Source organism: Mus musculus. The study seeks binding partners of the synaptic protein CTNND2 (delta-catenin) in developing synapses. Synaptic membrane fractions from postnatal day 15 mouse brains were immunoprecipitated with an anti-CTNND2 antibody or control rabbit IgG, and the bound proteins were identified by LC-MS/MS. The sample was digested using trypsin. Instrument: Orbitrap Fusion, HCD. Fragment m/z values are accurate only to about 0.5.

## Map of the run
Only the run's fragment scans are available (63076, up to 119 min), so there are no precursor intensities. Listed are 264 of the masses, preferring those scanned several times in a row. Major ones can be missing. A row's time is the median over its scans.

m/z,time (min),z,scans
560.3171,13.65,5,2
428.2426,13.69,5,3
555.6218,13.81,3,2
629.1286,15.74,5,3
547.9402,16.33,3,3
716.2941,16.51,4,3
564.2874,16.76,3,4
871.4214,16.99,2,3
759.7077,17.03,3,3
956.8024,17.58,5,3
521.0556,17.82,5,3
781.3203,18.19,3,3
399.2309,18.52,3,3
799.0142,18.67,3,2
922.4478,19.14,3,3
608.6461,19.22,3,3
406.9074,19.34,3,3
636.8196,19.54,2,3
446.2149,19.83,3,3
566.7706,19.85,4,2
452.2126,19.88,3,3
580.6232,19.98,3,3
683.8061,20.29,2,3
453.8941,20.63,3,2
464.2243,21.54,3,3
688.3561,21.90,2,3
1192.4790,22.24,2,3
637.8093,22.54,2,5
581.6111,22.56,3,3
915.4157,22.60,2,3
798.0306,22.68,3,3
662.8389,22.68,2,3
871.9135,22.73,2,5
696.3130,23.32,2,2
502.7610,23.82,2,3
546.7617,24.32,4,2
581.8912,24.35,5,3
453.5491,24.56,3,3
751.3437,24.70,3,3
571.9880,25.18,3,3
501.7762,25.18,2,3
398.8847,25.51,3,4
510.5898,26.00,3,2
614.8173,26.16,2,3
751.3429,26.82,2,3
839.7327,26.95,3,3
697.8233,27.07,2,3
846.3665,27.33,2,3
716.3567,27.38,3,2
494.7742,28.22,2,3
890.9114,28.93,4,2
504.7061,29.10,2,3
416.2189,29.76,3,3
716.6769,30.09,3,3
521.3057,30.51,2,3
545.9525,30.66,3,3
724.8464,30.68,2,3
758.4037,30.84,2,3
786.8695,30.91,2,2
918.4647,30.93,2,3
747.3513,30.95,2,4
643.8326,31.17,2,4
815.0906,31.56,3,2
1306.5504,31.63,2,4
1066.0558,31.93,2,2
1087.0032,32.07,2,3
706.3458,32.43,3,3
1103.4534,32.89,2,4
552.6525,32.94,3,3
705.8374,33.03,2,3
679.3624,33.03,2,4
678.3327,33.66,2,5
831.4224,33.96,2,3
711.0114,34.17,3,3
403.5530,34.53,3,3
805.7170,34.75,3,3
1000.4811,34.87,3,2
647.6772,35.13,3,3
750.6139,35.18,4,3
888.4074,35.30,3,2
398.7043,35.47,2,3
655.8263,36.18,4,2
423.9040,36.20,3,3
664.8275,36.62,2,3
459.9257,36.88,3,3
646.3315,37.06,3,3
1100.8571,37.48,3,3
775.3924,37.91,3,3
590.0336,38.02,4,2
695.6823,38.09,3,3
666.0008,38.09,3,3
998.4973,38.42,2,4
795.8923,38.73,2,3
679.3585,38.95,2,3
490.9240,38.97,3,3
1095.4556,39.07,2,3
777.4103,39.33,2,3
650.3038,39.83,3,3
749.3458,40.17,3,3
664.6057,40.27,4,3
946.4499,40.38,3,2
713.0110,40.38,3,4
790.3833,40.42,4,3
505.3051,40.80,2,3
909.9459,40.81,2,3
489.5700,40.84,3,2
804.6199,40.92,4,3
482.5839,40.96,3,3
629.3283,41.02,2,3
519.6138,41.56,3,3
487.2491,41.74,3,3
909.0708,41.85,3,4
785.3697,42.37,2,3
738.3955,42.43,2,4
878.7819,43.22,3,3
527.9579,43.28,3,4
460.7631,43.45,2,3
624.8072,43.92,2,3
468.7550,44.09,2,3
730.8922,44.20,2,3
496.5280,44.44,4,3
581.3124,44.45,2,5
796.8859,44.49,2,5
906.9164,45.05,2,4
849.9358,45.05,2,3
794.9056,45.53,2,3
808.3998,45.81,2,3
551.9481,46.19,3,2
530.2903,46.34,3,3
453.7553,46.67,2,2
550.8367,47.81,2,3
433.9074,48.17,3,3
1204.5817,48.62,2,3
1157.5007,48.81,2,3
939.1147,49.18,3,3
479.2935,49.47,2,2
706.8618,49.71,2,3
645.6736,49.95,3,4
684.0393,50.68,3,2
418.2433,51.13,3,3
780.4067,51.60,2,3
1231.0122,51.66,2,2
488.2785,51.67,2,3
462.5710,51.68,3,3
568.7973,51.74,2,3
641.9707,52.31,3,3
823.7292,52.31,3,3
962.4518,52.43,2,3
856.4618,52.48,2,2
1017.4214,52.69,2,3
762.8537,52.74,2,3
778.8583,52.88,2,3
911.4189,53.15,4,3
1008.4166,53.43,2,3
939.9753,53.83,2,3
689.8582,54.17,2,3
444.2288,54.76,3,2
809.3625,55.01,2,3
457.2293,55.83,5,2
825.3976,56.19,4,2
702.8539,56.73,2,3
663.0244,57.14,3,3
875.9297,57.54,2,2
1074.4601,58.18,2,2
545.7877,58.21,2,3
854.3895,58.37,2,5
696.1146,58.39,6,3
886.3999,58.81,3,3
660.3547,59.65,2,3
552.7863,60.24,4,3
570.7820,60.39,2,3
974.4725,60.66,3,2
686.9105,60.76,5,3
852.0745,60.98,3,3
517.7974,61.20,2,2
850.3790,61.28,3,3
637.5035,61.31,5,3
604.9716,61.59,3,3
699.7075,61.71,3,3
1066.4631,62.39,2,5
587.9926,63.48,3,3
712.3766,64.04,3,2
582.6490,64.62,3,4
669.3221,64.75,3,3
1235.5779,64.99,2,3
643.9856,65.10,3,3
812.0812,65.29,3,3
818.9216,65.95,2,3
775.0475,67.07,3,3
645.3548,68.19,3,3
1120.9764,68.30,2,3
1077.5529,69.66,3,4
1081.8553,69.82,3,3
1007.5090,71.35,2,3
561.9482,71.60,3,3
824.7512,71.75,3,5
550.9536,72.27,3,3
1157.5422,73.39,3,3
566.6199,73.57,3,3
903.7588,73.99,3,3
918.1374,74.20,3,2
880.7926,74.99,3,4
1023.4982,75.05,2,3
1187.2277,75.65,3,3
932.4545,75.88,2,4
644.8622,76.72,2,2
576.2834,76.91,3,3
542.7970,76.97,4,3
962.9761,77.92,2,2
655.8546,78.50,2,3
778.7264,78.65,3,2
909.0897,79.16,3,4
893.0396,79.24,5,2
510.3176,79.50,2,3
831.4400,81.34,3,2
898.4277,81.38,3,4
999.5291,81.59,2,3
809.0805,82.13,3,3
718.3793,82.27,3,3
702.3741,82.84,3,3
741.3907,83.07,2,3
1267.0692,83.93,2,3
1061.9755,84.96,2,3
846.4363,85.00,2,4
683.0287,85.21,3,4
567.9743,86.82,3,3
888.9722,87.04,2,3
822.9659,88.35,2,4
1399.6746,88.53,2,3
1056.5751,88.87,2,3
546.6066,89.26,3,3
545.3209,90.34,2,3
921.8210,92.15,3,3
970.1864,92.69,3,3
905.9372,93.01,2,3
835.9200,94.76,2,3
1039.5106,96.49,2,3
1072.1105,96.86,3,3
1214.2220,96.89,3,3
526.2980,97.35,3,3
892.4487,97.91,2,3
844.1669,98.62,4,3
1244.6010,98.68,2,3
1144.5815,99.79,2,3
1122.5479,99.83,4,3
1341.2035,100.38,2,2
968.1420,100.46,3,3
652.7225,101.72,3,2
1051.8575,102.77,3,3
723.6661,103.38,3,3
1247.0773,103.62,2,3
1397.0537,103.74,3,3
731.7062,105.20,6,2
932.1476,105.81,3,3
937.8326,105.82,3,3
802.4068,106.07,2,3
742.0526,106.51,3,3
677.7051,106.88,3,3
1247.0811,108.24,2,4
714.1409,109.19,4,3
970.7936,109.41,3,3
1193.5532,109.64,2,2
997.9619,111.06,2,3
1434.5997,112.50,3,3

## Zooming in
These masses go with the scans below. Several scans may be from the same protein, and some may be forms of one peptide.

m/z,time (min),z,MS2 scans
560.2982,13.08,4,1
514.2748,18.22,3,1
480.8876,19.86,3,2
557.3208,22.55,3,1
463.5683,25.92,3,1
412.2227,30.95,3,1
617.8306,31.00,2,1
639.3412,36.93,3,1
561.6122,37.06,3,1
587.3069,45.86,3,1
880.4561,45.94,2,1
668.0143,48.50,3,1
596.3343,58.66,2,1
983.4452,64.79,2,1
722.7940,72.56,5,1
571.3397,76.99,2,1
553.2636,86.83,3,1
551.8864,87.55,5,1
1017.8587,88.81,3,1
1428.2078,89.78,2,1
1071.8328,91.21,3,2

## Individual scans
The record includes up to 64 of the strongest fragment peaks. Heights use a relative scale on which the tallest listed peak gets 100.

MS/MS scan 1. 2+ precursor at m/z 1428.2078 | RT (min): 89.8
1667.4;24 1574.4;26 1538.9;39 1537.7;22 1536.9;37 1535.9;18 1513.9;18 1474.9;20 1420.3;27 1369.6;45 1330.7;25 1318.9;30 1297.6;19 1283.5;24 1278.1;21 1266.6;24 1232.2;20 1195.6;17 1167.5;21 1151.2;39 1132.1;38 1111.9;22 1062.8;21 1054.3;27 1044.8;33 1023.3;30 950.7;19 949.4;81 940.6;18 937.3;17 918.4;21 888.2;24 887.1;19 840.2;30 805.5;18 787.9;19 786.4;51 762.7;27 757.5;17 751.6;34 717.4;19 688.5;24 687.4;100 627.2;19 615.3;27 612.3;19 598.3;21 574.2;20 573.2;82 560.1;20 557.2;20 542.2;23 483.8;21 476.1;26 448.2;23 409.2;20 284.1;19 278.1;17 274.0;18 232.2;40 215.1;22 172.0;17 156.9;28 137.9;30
Best hit: LTYSIVGSQIQGAPASSFVYVNPEDGR
Reliability: 0.90
Lower-ranked matches: none in contention
Source protein: Protocadherin gamma-C5 (Pcdhgc5, Q91XW9)
Fragment assignments: 156.9 y1-H2O; 215.1 b2; 232.2 y2; 476.1 y4; 560.1 b5-H2O; 573.2 y5; 574.2 y5 isotope; 687.4 y6; 688.5 y6 isotope; 786.4 y7; 949.4 y8 or b9; 1062.8 b10; 1195.6 y10; 1318.9 b13; 1369.6 y12

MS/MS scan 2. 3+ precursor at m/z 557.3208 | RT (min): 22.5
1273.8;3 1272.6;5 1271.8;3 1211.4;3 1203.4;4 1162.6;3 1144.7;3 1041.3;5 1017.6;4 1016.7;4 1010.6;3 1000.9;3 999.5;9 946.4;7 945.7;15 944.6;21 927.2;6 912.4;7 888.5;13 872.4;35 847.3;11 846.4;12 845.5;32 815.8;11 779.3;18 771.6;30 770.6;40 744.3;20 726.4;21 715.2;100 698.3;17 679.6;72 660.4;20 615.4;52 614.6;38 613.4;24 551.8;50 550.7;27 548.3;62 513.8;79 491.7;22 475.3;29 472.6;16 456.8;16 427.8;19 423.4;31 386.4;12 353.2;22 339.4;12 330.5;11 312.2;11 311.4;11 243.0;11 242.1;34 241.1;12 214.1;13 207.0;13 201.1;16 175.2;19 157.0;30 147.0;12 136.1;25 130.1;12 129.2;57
Best hit: KGIVQSIVGQGYHRK
Reliability: 0.95
Lower-ranked matches: none in contention
Source protein: CCR4-NOT transcription complex subunit 10 (Cnot10, Q8BH15)
Fragment assignments: 129.2 y1-H2O; 136.1 Imm-Y; 147.0 y1; 423.4 y7 2+; 456.8 b13 3+; 472.6 y8 2+; 551.8 p-H2O 3+; 613.4 b6; 660.4 y5; 726.4 b7; 845.5 y7; 846.4 y7 isotope; 944.6 y8; 945.7 y8 isotope; 1010.6 b10; 1144.7 y10; 1272.6 y11; 1273.8 y11 isotope

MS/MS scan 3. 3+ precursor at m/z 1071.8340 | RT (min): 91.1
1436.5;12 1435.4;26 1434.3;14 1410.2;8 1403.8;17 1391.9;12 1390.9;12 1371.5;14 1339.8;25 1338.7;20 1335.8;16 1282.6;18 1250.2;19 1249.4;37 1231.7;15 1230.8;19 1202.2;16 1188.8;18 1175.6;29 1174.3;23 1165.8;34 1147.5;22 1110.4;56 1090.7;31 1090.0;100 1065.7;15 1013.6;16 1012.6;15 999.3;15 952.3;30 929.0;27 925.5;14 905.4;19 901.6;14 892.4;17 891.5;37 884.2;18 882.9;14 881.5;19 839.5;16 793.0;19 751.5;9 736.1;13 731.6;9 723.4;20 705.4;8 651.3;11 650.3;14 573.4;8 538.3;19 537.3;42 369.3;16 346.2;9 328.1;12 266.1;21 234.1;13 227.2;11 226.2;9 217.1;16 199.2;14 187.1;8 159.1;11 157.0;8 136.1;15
Best hit: ESESCDCLQGFQLTHSLGGGTGSGMGTLLISK
Reliability: 0.99
Lower-ranked matches: none in contention
Source protein: Tubulin beta-2A chain (Tubb2a, Q7TMM9) (or a close relative)
Fragment assignments: 217.1 b2; 234.1 y2; 328.1 b3-H2O; 346.2 b3; 573.4 y5; 731.6 y7; 736.1 b7-H2O; 1110.4 y23 2+; 1174.3 y24 2+; 1230.8 y25 2+; 1282.6 y26 2+; 1335.8 y15; 1339.8 y27 2+; 1434.3 b29 2+

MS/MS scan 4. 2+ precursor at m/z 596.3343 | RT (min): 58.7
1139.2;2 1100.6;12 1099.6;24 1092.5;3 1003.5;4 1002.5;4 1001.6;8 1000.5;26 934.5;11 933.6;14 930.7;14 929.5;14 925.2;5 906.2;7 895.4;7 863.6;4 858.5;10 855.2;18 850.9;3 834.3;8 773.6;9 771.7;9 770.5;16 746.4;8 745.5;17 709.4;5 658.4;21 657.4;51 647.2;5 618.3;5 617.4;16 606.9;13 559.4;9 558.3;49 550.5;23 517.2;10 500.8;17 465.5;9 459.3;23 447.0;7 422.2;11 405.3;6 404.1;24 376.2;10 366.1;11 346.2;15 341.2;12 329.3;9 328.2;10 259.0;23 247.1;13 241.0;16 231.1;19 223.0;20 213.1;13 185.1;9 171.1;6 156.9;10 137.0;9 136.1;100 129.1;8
Best hit: EEYLVVIQAK
Reliability: 0.99
Lower-ranked matches: none in contention
Source protein: Cadherin-8 (Cdh8, P97291)
Fragment assignments: 129.1 y1-H2O; 136.1 Imm-Y; 231.1 a2; 241.0 b2-H2O; 259.0 b2; 328.2 y3-H2O; 346.2 y3; 404.1 b3-H2O; 405.3 b3-H2O isotope; 422.2 b3; 459.3 y4; 517.2 b4-H2O; 558.3 y5; 559.4 y5 isotope; 657.4 y6; 658.4 y6 isotope; 770.5 y7; 771.7 y7 isotope; 933.6 y8

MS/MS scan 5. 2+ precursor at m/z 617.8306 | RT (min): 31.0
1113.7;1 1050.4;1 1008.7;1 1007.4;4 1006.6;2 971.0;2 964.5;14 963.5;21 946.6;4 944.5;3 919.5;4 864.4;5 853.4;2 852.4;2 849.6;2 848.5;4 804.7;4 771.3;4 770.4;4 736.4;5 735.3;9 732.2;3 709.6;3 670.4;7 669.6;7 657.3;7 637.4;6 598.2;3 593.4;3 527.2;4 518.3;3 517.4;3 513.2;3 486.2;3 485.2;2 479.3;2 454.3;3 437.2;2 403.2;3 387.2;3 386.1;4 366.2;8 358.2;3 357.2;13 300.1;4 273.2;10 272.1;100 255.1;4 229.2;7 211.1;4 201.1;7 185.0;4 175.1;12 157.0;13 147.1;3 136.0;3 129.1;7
Best hit: VEAANIHIDPR
Reliability: 0.99
Lower-ranked matches: none in contention
Source protein: Cadherin-8 (Cdh8, P97291)
Fragment assignments: 157.0 y1-H2O; 175.1 y1; 201.1 a2; 211.1 b2-H2O; 229.2 b2; 255.1 y2-NH3; 272.1 y2 or a3; 300.1 b3; 387.2 y3; 485.2 b5; 598.2 b6; 637.4 y5; 735.3 b7; 736.4 b7 isotope; 848.5 b8; 849.6 b8 isotope; 864.4 y7; 963.5 b9; 964.5 b9 isotope; 1006.6 y9

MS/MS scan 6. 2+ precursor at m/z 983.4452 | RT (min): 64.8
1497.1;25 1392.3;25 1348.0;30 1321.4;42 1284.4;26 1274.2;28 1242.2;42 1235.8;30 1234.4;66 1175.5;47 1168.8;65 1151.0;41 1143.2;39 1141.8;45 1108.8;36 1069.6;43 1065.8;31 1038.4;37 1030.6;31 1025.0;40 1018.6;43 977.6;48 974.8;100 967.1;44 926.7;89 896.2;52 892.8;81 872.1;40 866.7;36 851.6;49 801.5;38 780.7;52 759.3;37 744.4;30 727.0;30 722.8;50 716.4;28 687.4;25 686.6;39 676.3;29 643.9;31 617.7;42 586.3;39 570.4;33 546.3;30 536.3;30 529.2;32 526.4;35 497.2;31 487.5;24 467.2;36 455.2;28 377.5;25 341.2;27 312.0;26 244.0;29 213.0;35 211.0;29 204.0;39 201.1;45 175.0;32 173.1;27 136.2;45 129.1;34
Best hit: no reliable match

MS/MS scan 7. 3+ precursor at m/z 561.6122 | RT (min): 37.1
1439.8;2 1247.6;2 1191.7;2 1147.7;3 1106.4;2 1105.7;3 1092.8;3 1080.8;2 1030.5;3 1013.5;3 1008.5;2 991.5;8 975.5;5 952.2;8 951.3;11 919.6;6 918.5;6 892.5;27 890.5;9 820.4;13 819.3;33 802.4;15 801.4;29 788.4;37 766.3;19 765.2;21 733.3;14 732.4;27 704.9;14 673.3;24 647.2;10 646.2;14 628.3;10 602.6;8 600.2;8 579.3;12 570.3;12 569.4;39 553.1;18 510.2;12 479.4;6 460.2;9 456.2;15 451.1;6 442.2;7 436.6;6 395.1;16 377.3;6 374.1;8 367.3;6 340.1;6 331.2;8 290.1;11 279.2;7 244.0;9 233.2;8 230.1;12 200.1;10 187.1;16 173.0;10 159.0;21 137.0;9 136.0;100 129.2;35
Best hit: RLGELYSVGESDKET
Reliability: 0.99
Lower-ranked matches: none in contention
Source protein: Cadherin-8 (Cdh8, P97291)
Fragment assignments: 129.2 a1; 136.0 Imm-Y; 290.1 y5 2+; 374.1 y7-H2O 2+; 377.3 y3; 456.2 b4; 460.2 b8 2+; 479.4 b9-H2O 2+; 553.1 b10 2+; 569.4 b5; 570.3 b5 isotope; 579.3 y5; 732.4 b6; 733.3 b6 isotope; 765.2 y7; 801.4 b7-H2O; 802.4 b7-H2O isotope; 819.3 b7; 820.4 b7 isotope; 918.5 b8; 951.3 y9; 952.2 y9 isotope; 975.5 b9; 1191.7 b11

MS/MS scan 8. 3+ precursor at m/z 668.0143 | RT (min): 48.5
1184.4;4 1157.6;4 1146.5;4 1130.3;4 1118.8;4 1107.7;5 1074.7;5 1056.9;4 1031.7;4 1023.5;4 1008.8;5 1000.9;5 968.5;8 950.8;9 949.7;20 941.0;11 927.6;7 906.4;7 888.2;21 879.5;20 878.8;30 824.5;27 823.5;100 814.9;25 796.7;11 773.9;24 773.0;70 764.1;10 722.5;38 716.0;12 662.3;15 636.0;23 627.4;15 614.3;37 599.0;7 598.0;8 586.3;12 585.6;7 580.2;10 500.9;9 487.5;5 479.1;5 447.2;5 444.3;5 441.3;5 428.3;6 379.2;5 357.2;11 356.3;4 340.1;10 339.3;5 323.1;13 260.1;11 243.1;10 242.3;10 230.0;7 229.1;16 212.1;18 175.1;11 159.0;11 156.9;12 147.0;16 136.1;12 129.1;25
Best hit: NNQTTTDNLRQTLNQLK
Reliability: 0.99
Lower-ranked matches: none in contention
Source protein: CCR4-NOT transcription complex subunit 10 (Cnot10, Q8BH15)
Fragment assignments: 129.1 y1-H2O; 147.0 y1; 212.1 b2-NH3; 229.1 b2; 260.1 y2; 340.1 b3-NH3; 357.2 b3; 500.9 y8 2+; 580.2 b10 2+; 614.3 y10 2+; 662.3 p-H2O 3+; 722.5 y12 2+; 764.1 y13-H2O 2+; 773.0 y13 2+; 823.5 y14 2+

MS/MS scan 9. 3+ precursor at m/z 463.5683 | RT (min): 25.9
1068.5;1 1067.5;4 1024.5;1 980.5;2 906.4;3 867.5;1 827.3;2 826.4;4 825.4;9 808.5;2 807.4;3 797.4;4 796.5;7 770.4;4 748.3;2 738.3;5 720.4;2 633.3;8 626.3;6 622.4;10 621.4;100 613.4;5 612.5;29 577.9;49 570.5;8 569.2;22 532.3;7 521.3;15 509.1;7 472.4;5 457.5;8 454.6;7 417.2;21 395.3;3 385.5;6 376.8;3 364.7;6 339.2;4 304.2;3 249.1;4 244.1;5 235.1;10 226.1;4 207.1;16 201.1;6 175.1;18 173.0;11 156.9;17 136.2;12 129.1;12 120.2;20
Best hit: FSIDRHTDLER
Reliability: 0.99
Lower-ranked matches: none in contention
Source protein: Cadherin-8 (Cdh8, P97291)
Fragment assignments: 120.2 Imm-F; 175.1 y1; 207.1 a2; 235.1 b2; 304.2 y2; 376.8 y6-H2O 2+; 417.2 y3; 457.5 p-H2O 3+; 521.3 y8 2+; 532.3 y4; 569.2 y9-NH3 2+ or y9-H2O 2+; 577.9 y9 2+; 612.5 y10-H2O 2+; 621.4 y10 2+; 633.3 y5; 738.3 b6-H2O; 770.4 y6; 1067.5 b9-H2O; 1068.5 b9-H2O isotope

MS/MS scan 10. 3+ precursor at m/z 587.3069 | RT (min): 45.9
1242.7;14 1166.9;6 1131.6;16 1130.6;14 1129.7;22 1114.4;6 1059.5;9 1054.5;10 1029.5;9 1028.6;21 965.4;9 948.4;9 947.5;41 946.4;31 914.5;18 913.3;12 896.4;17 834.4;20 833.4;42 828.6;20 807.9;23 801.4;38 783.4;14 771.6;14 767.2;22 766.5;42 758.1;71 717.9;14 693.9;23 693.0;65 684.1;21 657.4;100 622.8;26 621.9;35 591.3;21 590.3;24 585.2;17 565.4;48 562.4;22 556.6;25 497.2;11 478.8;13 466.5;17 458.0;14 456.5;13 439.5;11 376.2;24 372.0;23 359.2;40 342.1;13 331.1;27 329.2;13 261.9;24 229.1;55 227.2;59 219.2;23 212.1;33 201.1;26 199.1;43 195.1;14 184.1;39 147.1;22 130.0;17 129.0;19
Best hit: NNFAALTNLQDRAPSK
Reliability: 0.99
Lower-ranked matches: none in contention
Source protein: 3',5'-cyclic-AMP phosphodiesterase 4D (Pde4d, Q01063)
Fragment assignments: 129.0 y1-H2O; 147.1 y1; 201.1 a2; 212.1 b2-NH3; 229.1 b2; 331.1 y3; 359.2 b3-NH3; 376.2 b3; 458.0 y8 2+; 565.4 y10 2+; 621.9 y11 2+; 657.4 y12 2+; 693.0 y13 2+; 766.5 y14 2+; 783.4 y7-H2O; 801.4 y7; 807.9 b15 2+; 914.5 y8; 1028.6 y9; 1029.5 y9 isotope; 1129.7 y10; 1130.6 y10 isotope; 1242.7 y11

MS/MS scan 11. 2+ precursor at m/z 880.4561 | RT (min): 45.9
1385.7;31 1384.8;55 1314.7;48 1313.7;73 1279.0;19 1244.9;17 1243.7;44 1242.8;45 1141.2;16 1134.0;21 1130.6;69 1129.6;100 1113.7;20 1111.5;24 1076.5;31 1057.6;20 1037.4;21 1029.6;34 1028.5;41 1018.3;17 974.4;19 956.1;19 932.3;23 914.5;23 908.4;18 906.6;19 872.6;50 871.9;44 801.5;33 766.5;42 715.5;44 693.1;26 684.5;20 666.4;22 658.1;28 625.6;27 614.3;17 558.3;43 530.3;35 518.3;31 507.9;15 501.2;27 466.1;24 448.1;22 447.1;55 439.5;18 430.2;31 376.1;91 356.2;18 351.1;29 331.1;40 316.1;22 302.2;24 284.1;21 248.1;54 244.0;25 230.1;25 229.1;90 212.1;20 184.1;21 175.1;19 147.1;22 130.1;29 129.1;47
The same neutral mass as scan 10, in a different charge state and at about the same time. The peaks in common include scan 10's y3, y7, y8, y9, y10, y11, y13 2+ and y14 2+.
Best hit: NNFAALTNLQDRAPSK
Reliability: 0.99
Lower-ranked matches: none in contention
Source protein: 3',5'-cyclic-AMP phosphodiesterase 4D (Pde4d, Q01063)
Fragment assignments: 129.1 y1-H2O; 147.1 y1; 212.1 b2-NH3; 229.1 b2; 331.1 y3; 376.1 b3; 430.2 b4-NH3; 447.1 b4; 448.1 b4 isotope; 501.2 b5-NH3; 518.3 b5; 558.3 y5; 614.3 b6-NH3; 693.1 y13 2+; 715.5 b13 2+ or b7-NH3; 766.5 y14 2+; 801.5 y7; 871.9 p-H2O 2+; 914.5 y8; 1028.5 y9; 1029.6 y9 isotope; 1129.6 y10; 1130.6 y10 isotope; 1242.8 y11; 1243.7 y11 isotope; 1313.7 y12; 1314.7 y12 isotope; 1384.8 y13; 1385.7 y13 isotope

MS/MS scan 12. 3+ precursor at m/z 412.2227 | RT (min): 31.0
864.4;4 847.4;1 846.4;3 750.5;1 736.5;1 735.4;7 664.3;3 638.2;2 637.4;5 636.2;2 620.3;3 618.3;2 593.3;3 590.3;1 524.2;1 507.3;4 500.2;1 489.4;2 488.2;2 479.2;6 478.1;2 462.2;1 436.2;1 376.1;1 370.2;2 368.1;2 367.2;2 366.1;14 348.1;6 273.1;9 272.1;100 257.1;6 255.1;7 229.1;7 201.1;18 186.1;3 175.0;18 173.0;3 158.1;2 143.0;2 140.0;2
The same neutral mass as scan 5, in a different charge state and at about the same time. Shared peaks include that scan's b2, b7, y1, y5 and y7.
Best hit: VEAANIHIDPR
Reliability: 0.99
Lower-ranked matches: none in contention
Source protein: Cadherin-8 (Cdh8, P97291)
Fragment assignments: 175.0 y1; 201.1 a2; 229.1 b2; 255.1 y2-NH3; 272.1 y2; 368.1 b7 2+; 370.2 y3-NH3; 620.3 y5-NH3; 637.4 y5; 638.2 y5 isotope; 735.4 b7; 736.5 b7 isotope; 846.4 y7-H2O; 847.4 y7-H2O isotope; 864.4 y7

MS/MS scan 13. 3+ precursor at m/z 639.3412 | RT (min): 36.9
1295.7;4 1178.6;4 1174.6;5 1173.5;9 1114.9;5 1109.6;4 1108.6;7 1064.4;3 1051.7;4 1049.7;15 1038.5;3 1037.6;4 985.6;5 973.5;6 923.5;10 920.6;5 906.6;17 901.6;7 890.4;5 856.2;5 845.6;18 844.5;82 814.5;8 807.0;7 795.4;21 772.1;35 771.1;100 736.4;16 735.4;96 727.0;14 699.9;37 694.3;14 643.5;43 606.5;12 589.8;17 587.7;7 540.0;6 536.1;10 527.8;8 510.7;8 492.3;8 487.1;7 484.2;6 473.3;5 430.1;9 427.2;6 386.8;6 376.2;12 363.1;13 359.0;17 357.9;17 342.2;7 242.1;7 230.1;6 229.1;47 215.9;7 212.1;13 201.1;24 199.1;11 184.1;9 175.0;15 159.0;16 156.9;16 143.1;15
Compared with scan 10, the neutral mass is about 156.10 Da heavier. Shared peaks include scan 10's b2 and b3. Moved by the same mass, divided by the ion's charge: scan 10's y3 to 487.1 (y4 here), y8 2+ to 536.1 (y9 2+ here), y10 2+ to 643.5 (y11 2+ here), y11 2+ to 699.9 (y12 2+ here), y12 2+ to 735.4 (y13 2+ here).
Best hit: NNFAALTNLQDRAPSKR
Reliability: 0.99
Lower-ranked matches: none in contention
Source protein: 3',5'-cyclic-AMP phosphodiesterase 4D (Pde4d, Q01063)
Fragment assignments: 175.0 y1; 201.1 a2; 212.1 b2-NH3; 229.1 b2; 357.9 y6 2+ or y9 3+; 359.0 b3-NH3; 376.2 b3; 430.1 b4-NH3; 487.1 y4; 536.1 y9 2+; 643.5 y11 2+; 699.9 y12 2+; 735.4 y13 2+; 771.1 y14 2+; 844.5 y15 2+; 901.6 y16 2+

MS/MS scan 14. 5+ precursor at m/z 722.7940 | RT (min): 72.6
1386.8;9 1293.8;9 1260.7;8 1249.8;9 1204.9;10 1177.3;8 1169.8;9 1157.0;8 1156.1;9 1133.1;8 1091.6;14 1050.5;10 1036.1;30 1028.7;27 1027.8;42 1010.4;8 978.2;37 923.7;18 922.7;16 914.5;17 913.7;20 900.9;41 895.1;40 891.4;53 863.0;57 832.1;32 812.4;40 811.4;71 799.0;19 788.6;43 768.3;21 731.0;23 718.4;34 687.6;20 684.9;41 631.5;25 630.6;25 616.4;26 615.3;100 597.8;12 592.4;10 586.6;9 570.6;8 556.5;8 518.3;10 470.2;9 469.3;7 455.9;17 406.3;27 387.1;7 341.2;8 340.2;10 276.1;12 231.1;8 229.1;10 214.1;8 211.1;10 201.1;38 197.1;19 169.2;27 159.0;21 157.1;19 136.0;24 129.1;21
Best hit: DIDVVRPNIVKHPLTQEVKECDGIVPVPLEEK isolated at M+1
Reliability: 0.90
Lower-ranked matches: none in contention
Source protein: Small ribosomal subunit protein bS6m (Mrps6, P58064)
Fragment assignments: 129.1 y1-H2O; 201.1 a2; 211.1 b2-H2O; 229.1 b2; 276.1 y2; 387.1 y3-H2O; 406.3 y7 2+; 518.3 y4; 615.3 y5; 616.4 y5 isotope; 799.0 b14 2+; 811.4 y7; 812.4 y7 isotope; 863.0 b23 3+; 891.4 b8-H2O; 900.9 y24 3+ or b24 3+; 913.7 b16 2+; 978.2 b17 2+; 1027.8 b18 2+; 1091.6 b19 2+; 1156.1 b20 2+; 1249.8 b11; 1293.8 b23 2+; 1386.8 b12

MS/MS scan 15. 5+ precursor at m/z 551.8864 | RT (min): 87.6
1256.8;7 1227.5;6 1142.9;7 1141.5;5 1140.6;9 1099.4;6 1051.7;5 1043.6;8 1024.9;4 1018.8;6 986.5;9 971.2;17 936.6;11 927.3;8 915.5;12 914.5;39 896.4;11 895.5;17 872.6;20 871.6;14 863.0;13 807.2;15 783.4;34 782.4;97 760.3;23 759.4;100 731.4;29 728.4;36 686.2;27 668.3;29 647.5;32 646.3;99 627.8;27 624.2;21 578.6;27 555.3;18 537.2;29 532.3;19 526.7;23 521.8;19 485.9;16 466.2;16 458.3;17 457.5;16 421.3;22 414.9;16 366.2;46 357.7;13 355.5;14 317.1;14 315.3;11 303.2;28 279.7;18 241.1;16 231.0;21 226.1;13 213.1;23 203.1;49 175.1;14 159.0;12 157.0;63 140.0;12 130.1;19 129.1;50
Best hit: TEQEDVLAKELEDVNKWGLHVFR
Reliability: 0.99
Lower-ranked matches: none in contention
Source protein: 3',5'-cyclic-AMP phosphodiesterase 4D (Pde4d, Q01063)
Fragment assignments: 157.0 y1-H2O; 159.0 Imm-W; 175.1 y1; 203.1 a2; 213.1 b2-H2O; 231.0 b2; 279.7 y4 2+; 421.3 y3; 521.8 y8 2+; 624.2 y15 3+; 686.2 y11 2+; 728.4 y6; 807.2 y13 2+; 871.6 y14 2+; 914.5 y7; 915.5 y7 isotope; 971.2 y16 2+; 986.5 a9; 1018.8 y17-H2O 2+; 1099.4 b19 2+; 1256.8 b11

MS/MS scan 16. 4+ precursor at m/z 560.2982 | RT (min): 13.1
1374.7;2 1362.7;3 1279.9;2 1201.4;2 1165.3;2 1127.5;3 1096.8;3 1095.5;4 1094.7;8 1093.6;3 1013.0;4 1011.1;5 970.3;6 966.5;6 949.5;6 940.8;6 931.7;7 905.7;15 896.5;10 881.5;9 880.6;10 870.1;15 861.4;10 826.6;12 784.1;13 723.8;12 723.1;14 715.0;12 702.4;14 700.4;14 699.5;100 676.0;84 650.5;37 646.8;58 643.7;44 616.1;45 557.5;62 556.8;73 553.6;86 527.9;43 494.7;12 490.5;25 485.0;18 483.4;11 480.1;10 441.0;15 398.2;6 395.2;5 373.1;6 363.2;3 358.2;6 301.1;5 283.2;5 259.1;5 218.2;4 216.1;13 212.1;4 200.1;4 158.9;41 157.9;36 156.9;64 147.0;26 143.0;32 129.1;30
Best hit: AAASGAAGDKDTKDVSGPKPGPLK
Reliability: 0.99
Lower-ranked matches: none in contention
Source protein: Cytoskeleton-associated protein 5 (Ckap5, A2AGT5)
Fragment assignments: 129.1 y1-H2O; 143.0 b2; 147.0 y1; 283.2 b4-H2O; 301.1 b4; 358.2 b5; 441.0 y9 2+; 490.5 y10 2+; 646.8 y20 3+; 676.0 y21 3+; 699.5 y22 3+; 723.8 b16 2+; 784.1 y15 2+; 861.4 y17-NH3 2+ or y17-H2O 2+; 870.1 y17 2+; 880.6 y9; 896.5 y18-H2O 2+; 905.7 y18 2+; 1013.0 y21 2+; 1094.7 y11; 1095.5 y11 isotope; 1127.5 b13-NH3

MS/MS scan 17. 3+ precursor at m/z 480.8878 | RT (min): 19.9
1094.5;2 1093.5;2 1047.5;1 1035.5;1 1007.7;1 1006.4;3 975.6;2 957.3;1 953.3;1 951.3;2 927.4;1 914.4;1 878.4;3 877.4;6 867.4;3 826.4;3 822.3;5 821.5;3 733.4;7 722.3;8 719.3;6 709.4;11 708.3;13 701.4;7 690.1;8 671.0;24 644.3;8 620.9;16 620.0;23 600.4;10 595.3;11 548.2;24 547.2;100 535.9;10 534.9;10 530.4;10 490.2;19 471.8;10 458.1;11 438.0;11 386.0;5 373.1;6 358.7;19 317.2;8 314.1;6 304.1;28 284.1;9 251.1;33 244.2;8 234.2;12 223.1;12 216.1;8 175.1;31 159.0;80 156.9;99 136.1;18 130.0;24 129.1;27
Best hit: LHPSESGWGGEER
Reliability: 0.99
Lower-ranked matches: none in contention
Source protein: Microtubule cross-linking factor 2 (Mtcl2, E1U8D0)
Fragment assignments: 156.9 y1-H2O; 159.0 Imm-W; 175.1 y1; 223.1 a2; 251.1 b2; 304.1 y2; 317.2 b6-H2O 2+; 490.2 y4; 547.2 y5; 548.2 y5 isotope; 708.3 b7; 733.4 y6; 877.4 y8; 878.4 y8 isotope; 951.3 b9; 1006.4 y9; 1093.5 y10

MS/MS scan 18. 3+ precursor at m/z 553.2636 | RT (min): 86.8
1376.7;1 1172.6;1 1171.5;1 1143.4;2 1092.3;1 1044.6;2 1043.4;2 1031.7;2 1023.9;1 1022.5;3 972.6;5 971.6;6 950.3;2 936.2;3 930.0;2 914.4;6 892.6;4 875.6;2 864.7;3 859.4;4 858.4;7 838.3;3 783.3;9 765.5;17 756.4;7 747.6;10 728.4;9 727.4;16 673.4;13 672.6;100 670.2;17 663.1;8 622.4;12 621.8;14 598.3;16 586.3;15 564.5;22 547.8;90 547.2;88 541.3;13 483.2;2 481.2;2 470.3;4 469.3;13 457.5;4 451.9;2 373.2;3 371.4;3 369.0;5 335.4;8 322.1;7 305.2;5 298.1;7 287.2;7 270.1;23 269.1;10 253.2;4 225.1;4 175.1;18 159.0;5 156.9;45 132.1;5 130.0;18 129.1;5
Best hit: QWTDRIMEEFFR
Reliability: 0.99
Lower-ranked matches: none in contention
Source protein: 3',5'-cyclic-AMP phosphodiesterase 4D (Pde4d, Q01063)
Fragment assignments: 159.0 Imm-W; 175.1 y1; 287.2 a2; 298.1 b2-NH3; 305.2 y2-NH3; 322.1 y2; 335.4 b5-H2O 2+; 469.3 y3; 470.3 y3 isotope; 547.2 p-H2O 3+; 564.5 y8 2+; 586.3 b9-H2O 2+; 598.3 y4; 621.8 y9 2+; 670.2 b5-NH3; 672.6 y10 2+; 727.4 y5; 728.4 y5 isotope; 756.4 y11-H2O 2+; 765.5 y11 2+; 783.3 b6-NH3; 858.4 y6; 859.4 y6 isotope; 914.4 b7-NH3; 971.6 y7; 972.6 y7 isotope

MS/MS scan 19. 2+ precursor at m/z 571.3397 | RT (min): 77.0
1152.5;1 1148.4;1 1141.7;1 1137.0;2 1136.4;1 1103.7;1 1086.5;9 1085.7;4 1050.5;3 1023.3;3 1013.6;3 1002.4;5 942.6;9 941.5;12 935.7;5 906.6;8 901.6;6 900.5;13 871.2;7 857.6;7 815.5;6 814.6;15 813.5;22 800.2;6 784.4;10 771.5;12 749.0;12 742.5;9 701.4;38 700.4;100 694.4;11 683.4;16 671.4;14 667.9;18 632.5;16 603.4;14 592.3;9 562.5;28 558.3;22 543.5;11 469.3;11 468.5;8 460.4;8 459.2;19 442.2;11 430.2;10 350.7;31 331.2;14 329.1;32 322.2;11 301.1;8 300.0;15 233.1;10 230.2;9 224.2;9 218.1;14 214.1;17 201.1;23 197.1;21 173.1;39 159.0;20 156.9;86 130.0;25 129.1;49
Best hit: SIQLPPLAFR
Reliability: 0.99
Lower-ranked matches: none in contention
Source protein: 3',5'-cyclic-AMP phosphodiesterase 4D (Pde4d, Q01063)
Fragment assignments: 156.9 y1-H2O; 173.1 a2; 201.1 b2; 322.2 y2; 329.1 b3; 350.7 y6 2+; 442.2 b4; 562.5 p-H2O 2+; 603.4 y5; 683.4 y6-NH3; 700.4 y6; 701.4 y6 isotope; 813.5 y7; 941.5 y8; 942.6 y8 isotope

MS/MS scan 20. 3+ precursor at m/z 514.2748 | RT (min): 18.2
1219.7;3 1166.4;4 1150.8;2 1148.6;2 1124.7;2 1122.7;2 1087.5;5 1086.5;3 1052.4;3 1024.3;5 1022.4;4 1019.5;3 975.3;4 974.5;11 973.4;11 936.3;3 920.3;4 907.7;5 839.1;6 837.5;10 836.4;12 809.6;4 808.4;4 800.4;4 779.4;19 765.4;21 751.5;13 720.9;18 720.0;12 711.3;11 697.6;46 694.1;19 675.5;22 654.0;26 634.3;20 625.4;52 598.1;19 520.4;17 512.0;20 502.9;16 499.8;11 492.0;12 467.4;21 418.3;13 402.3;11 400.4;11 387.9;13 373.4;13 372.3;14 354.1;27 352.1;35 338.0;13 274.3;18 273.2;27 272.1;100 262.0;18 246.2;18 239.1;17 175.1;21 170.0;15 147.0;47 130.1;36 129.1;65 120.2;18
Best hit: FSSRGPFKDTATVK
Reliability: 0.99
Lower-ranked matches: none in contention
Source protein: Cadherin-8 (Cdh8, P97291)
Fragment assignments: 120.2 Imm-F; 129.1 y1-H2O; 147.0 y1; 246.2 y2; 418.3 y4; 502.9 b9-H2O 2+; 512.0 b9 2+; 598.1 b11 2+; 634.3 y6; 654.0 y12 2+; 697.6 y13 2+; 779.4 b7; 1022.4 b9; 1219.7 y11

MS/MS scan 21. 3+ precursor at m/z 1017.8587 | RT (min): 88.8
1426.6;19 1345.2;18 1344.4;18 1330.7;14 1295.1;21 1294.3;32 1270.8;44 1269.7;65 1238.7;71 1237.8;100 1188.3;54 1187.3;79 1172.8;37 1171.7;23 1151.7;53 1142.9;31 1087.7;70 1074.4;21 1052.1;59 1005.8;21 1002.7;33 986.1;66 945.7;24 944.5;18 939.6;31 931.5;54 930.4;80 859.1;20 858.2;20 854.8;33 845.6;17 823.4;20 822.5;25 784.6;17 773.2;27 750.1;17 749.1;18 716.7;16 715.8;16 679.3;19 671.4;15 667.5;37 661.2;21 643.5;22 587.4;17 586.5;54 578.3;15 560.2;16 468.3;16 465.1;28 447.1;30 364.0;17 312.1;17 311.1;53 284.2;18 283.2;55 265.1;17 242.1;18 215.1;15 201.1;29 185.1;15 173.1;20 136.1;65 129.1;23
Best hit: AEYTLTAQAVDFETNKPLEPPSEFIIK
Reliability: 0.90
Lower-ranked matches: none in contention
Source protein: Cadherin-8 (Cdh8, P97291)
Fragment assignments: 129.1 y1-H2O; 136.1 Imm-Y; 173.1 a2; 201.1 b2; 364.0 b3; 447.1 b4-H2O; 465.1 b4; 560.2 b5-H2O; 578.3 b5; 661.2 b6-H2O; 679.3 b6; 930.4 y8; 931.5 y8 isotope; 1002.7 y17 2+; 1052.1 y18 2+; 1087.7 y19 2+; 1151.7 y20 2+; 1172.8 y10; 1187.3 y21 2+; 1237.8 y22 2+; 1269.7 y11; 1270.8 y11 isotope; 1294.3 y23 2+; 1345.2 y24 2+; 1426.6 y25 2+

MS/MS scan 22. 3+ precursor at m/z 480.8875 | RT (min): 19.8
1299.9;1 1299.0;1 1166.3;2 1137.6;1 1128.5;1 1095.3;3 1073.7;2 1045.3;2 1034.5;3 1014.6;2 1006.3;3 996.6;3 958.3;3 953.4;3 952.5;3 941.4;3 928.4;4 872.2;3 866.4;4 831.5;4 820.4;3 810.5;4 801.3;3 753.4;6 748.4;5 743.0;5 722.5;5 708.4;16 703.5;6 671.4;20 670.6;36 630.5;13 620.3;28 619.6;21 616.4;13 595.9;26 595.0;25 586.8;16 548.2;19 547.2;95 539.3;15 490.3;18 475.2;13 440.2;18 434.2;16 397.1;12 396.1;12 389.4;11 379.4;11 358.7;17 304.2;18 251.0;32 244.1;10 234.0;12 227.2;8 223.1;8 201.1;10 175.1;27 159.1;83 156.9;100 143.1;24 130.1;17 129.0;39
The same precursor as scan 17 and at about the same time. Recurring here: scan 17's b2, b7, y1, y2, y4, y5 and y9.
Best hit: LHPSESGWGGEER
Reliability: 0.99
Lower-ranked matches: none in contention
Source protein: Microtubule cross-linking factor 2 (Mtcl2, E1U8D0)
Fragment assignments: 159.1 Imm-W; 175.1 y1; 223.1 a2; 251.0 b2; 304.2 y2; 396.1 y7 2+; 475.2 p-H2O 3+; 490.3 y4; 547.2 y5; 548.2 y5 isotope; 586.8 y11-H2O 2+; 595.9 y11 2+; 708.4 b7; 1006.3 y9; 1137.6 b11

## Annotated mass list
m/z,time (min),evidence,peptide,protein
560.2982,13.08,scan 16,AAASGAAGDKDTKDVSGPKPGPLK,Ckap5
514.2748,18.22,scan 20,FSSRGPFKDTATVK,Cdh8
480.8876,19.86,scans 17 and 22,LHPSESGWGGEER,Mtcl2
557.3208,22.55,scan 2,KGIVQSIVGQGYHRK,Cnot10
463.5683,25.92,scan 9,FSIDRHTDLER,Cdh8
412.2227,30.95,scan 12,VEAANIHIDPR,Cdh8
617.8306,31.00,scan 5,VEAANIHIDPR,Cdh8
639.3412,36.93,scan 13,NNFAALTNLQDRAPSKR,Pde4d
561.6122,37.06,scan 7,RLGELYSVGESDKET,Cdh8
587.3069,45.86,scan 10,NNFAALTNLQDRAPSK,Pde4d
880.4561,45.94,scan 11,NNFAALTNLQDRAPSK,Pde4d
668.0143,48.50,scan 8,NNQTTTDNLRQTLNQLK,Cnot10
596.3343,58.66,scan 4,EEYLVVIQAK,Cdh8
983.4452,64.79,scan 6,no label,-
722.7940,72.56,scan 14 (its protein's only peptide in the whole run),DIDVVRPNIVKHPLTQEVKECDGIVPVPLEEK isolated at M+1,Mrps6 (rests on one peptide)
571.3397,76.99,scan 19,SIQLPPLAFR,Pde4d
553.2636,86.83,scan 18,QWTDRIMEEFFR,Pde4d
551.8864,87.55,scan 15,TEQEDVLAKELEDVNKWGLHVFR,Pde4d
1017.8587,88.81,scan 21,AEYTLTAQAVDFETNKPLEPPSEFIIK,Cdh8
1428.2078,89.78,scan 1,LTYSIVGSQIQGAPASSFVYVNPEDGR,Pcdhgc5
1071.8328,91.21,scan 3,ESESCDCLQGFQLTHSLGGGTGSGMGTLLISK,Tubb2a (or a close relative)

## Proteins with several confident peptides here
- Scans 2 and 8: 2 peptides of CCR4-NOT transcription complex subunit 10 (Cnot10, Q8BH15). These scans cover residues 75-91 and 418-432 of its 744 residues.
- Scans 4, 5, 7, 9, 12, 20 and 21: 6 peptides of Cadherin-8 (Cdh8, P97291). These scans cover residues 130-156, 238-247, 355-379, 427-437 and 785-799 of its 799 residues.
- Scans 10, 11, 13, 15, 18 and 19: 5 peptides of 3',5'-cyclic-AMP phosphodiesterase 4D (Pde4d, Q01063). These scans cover residues 45-54, 177-193, 327-349 and 572-583 of its 747 residues.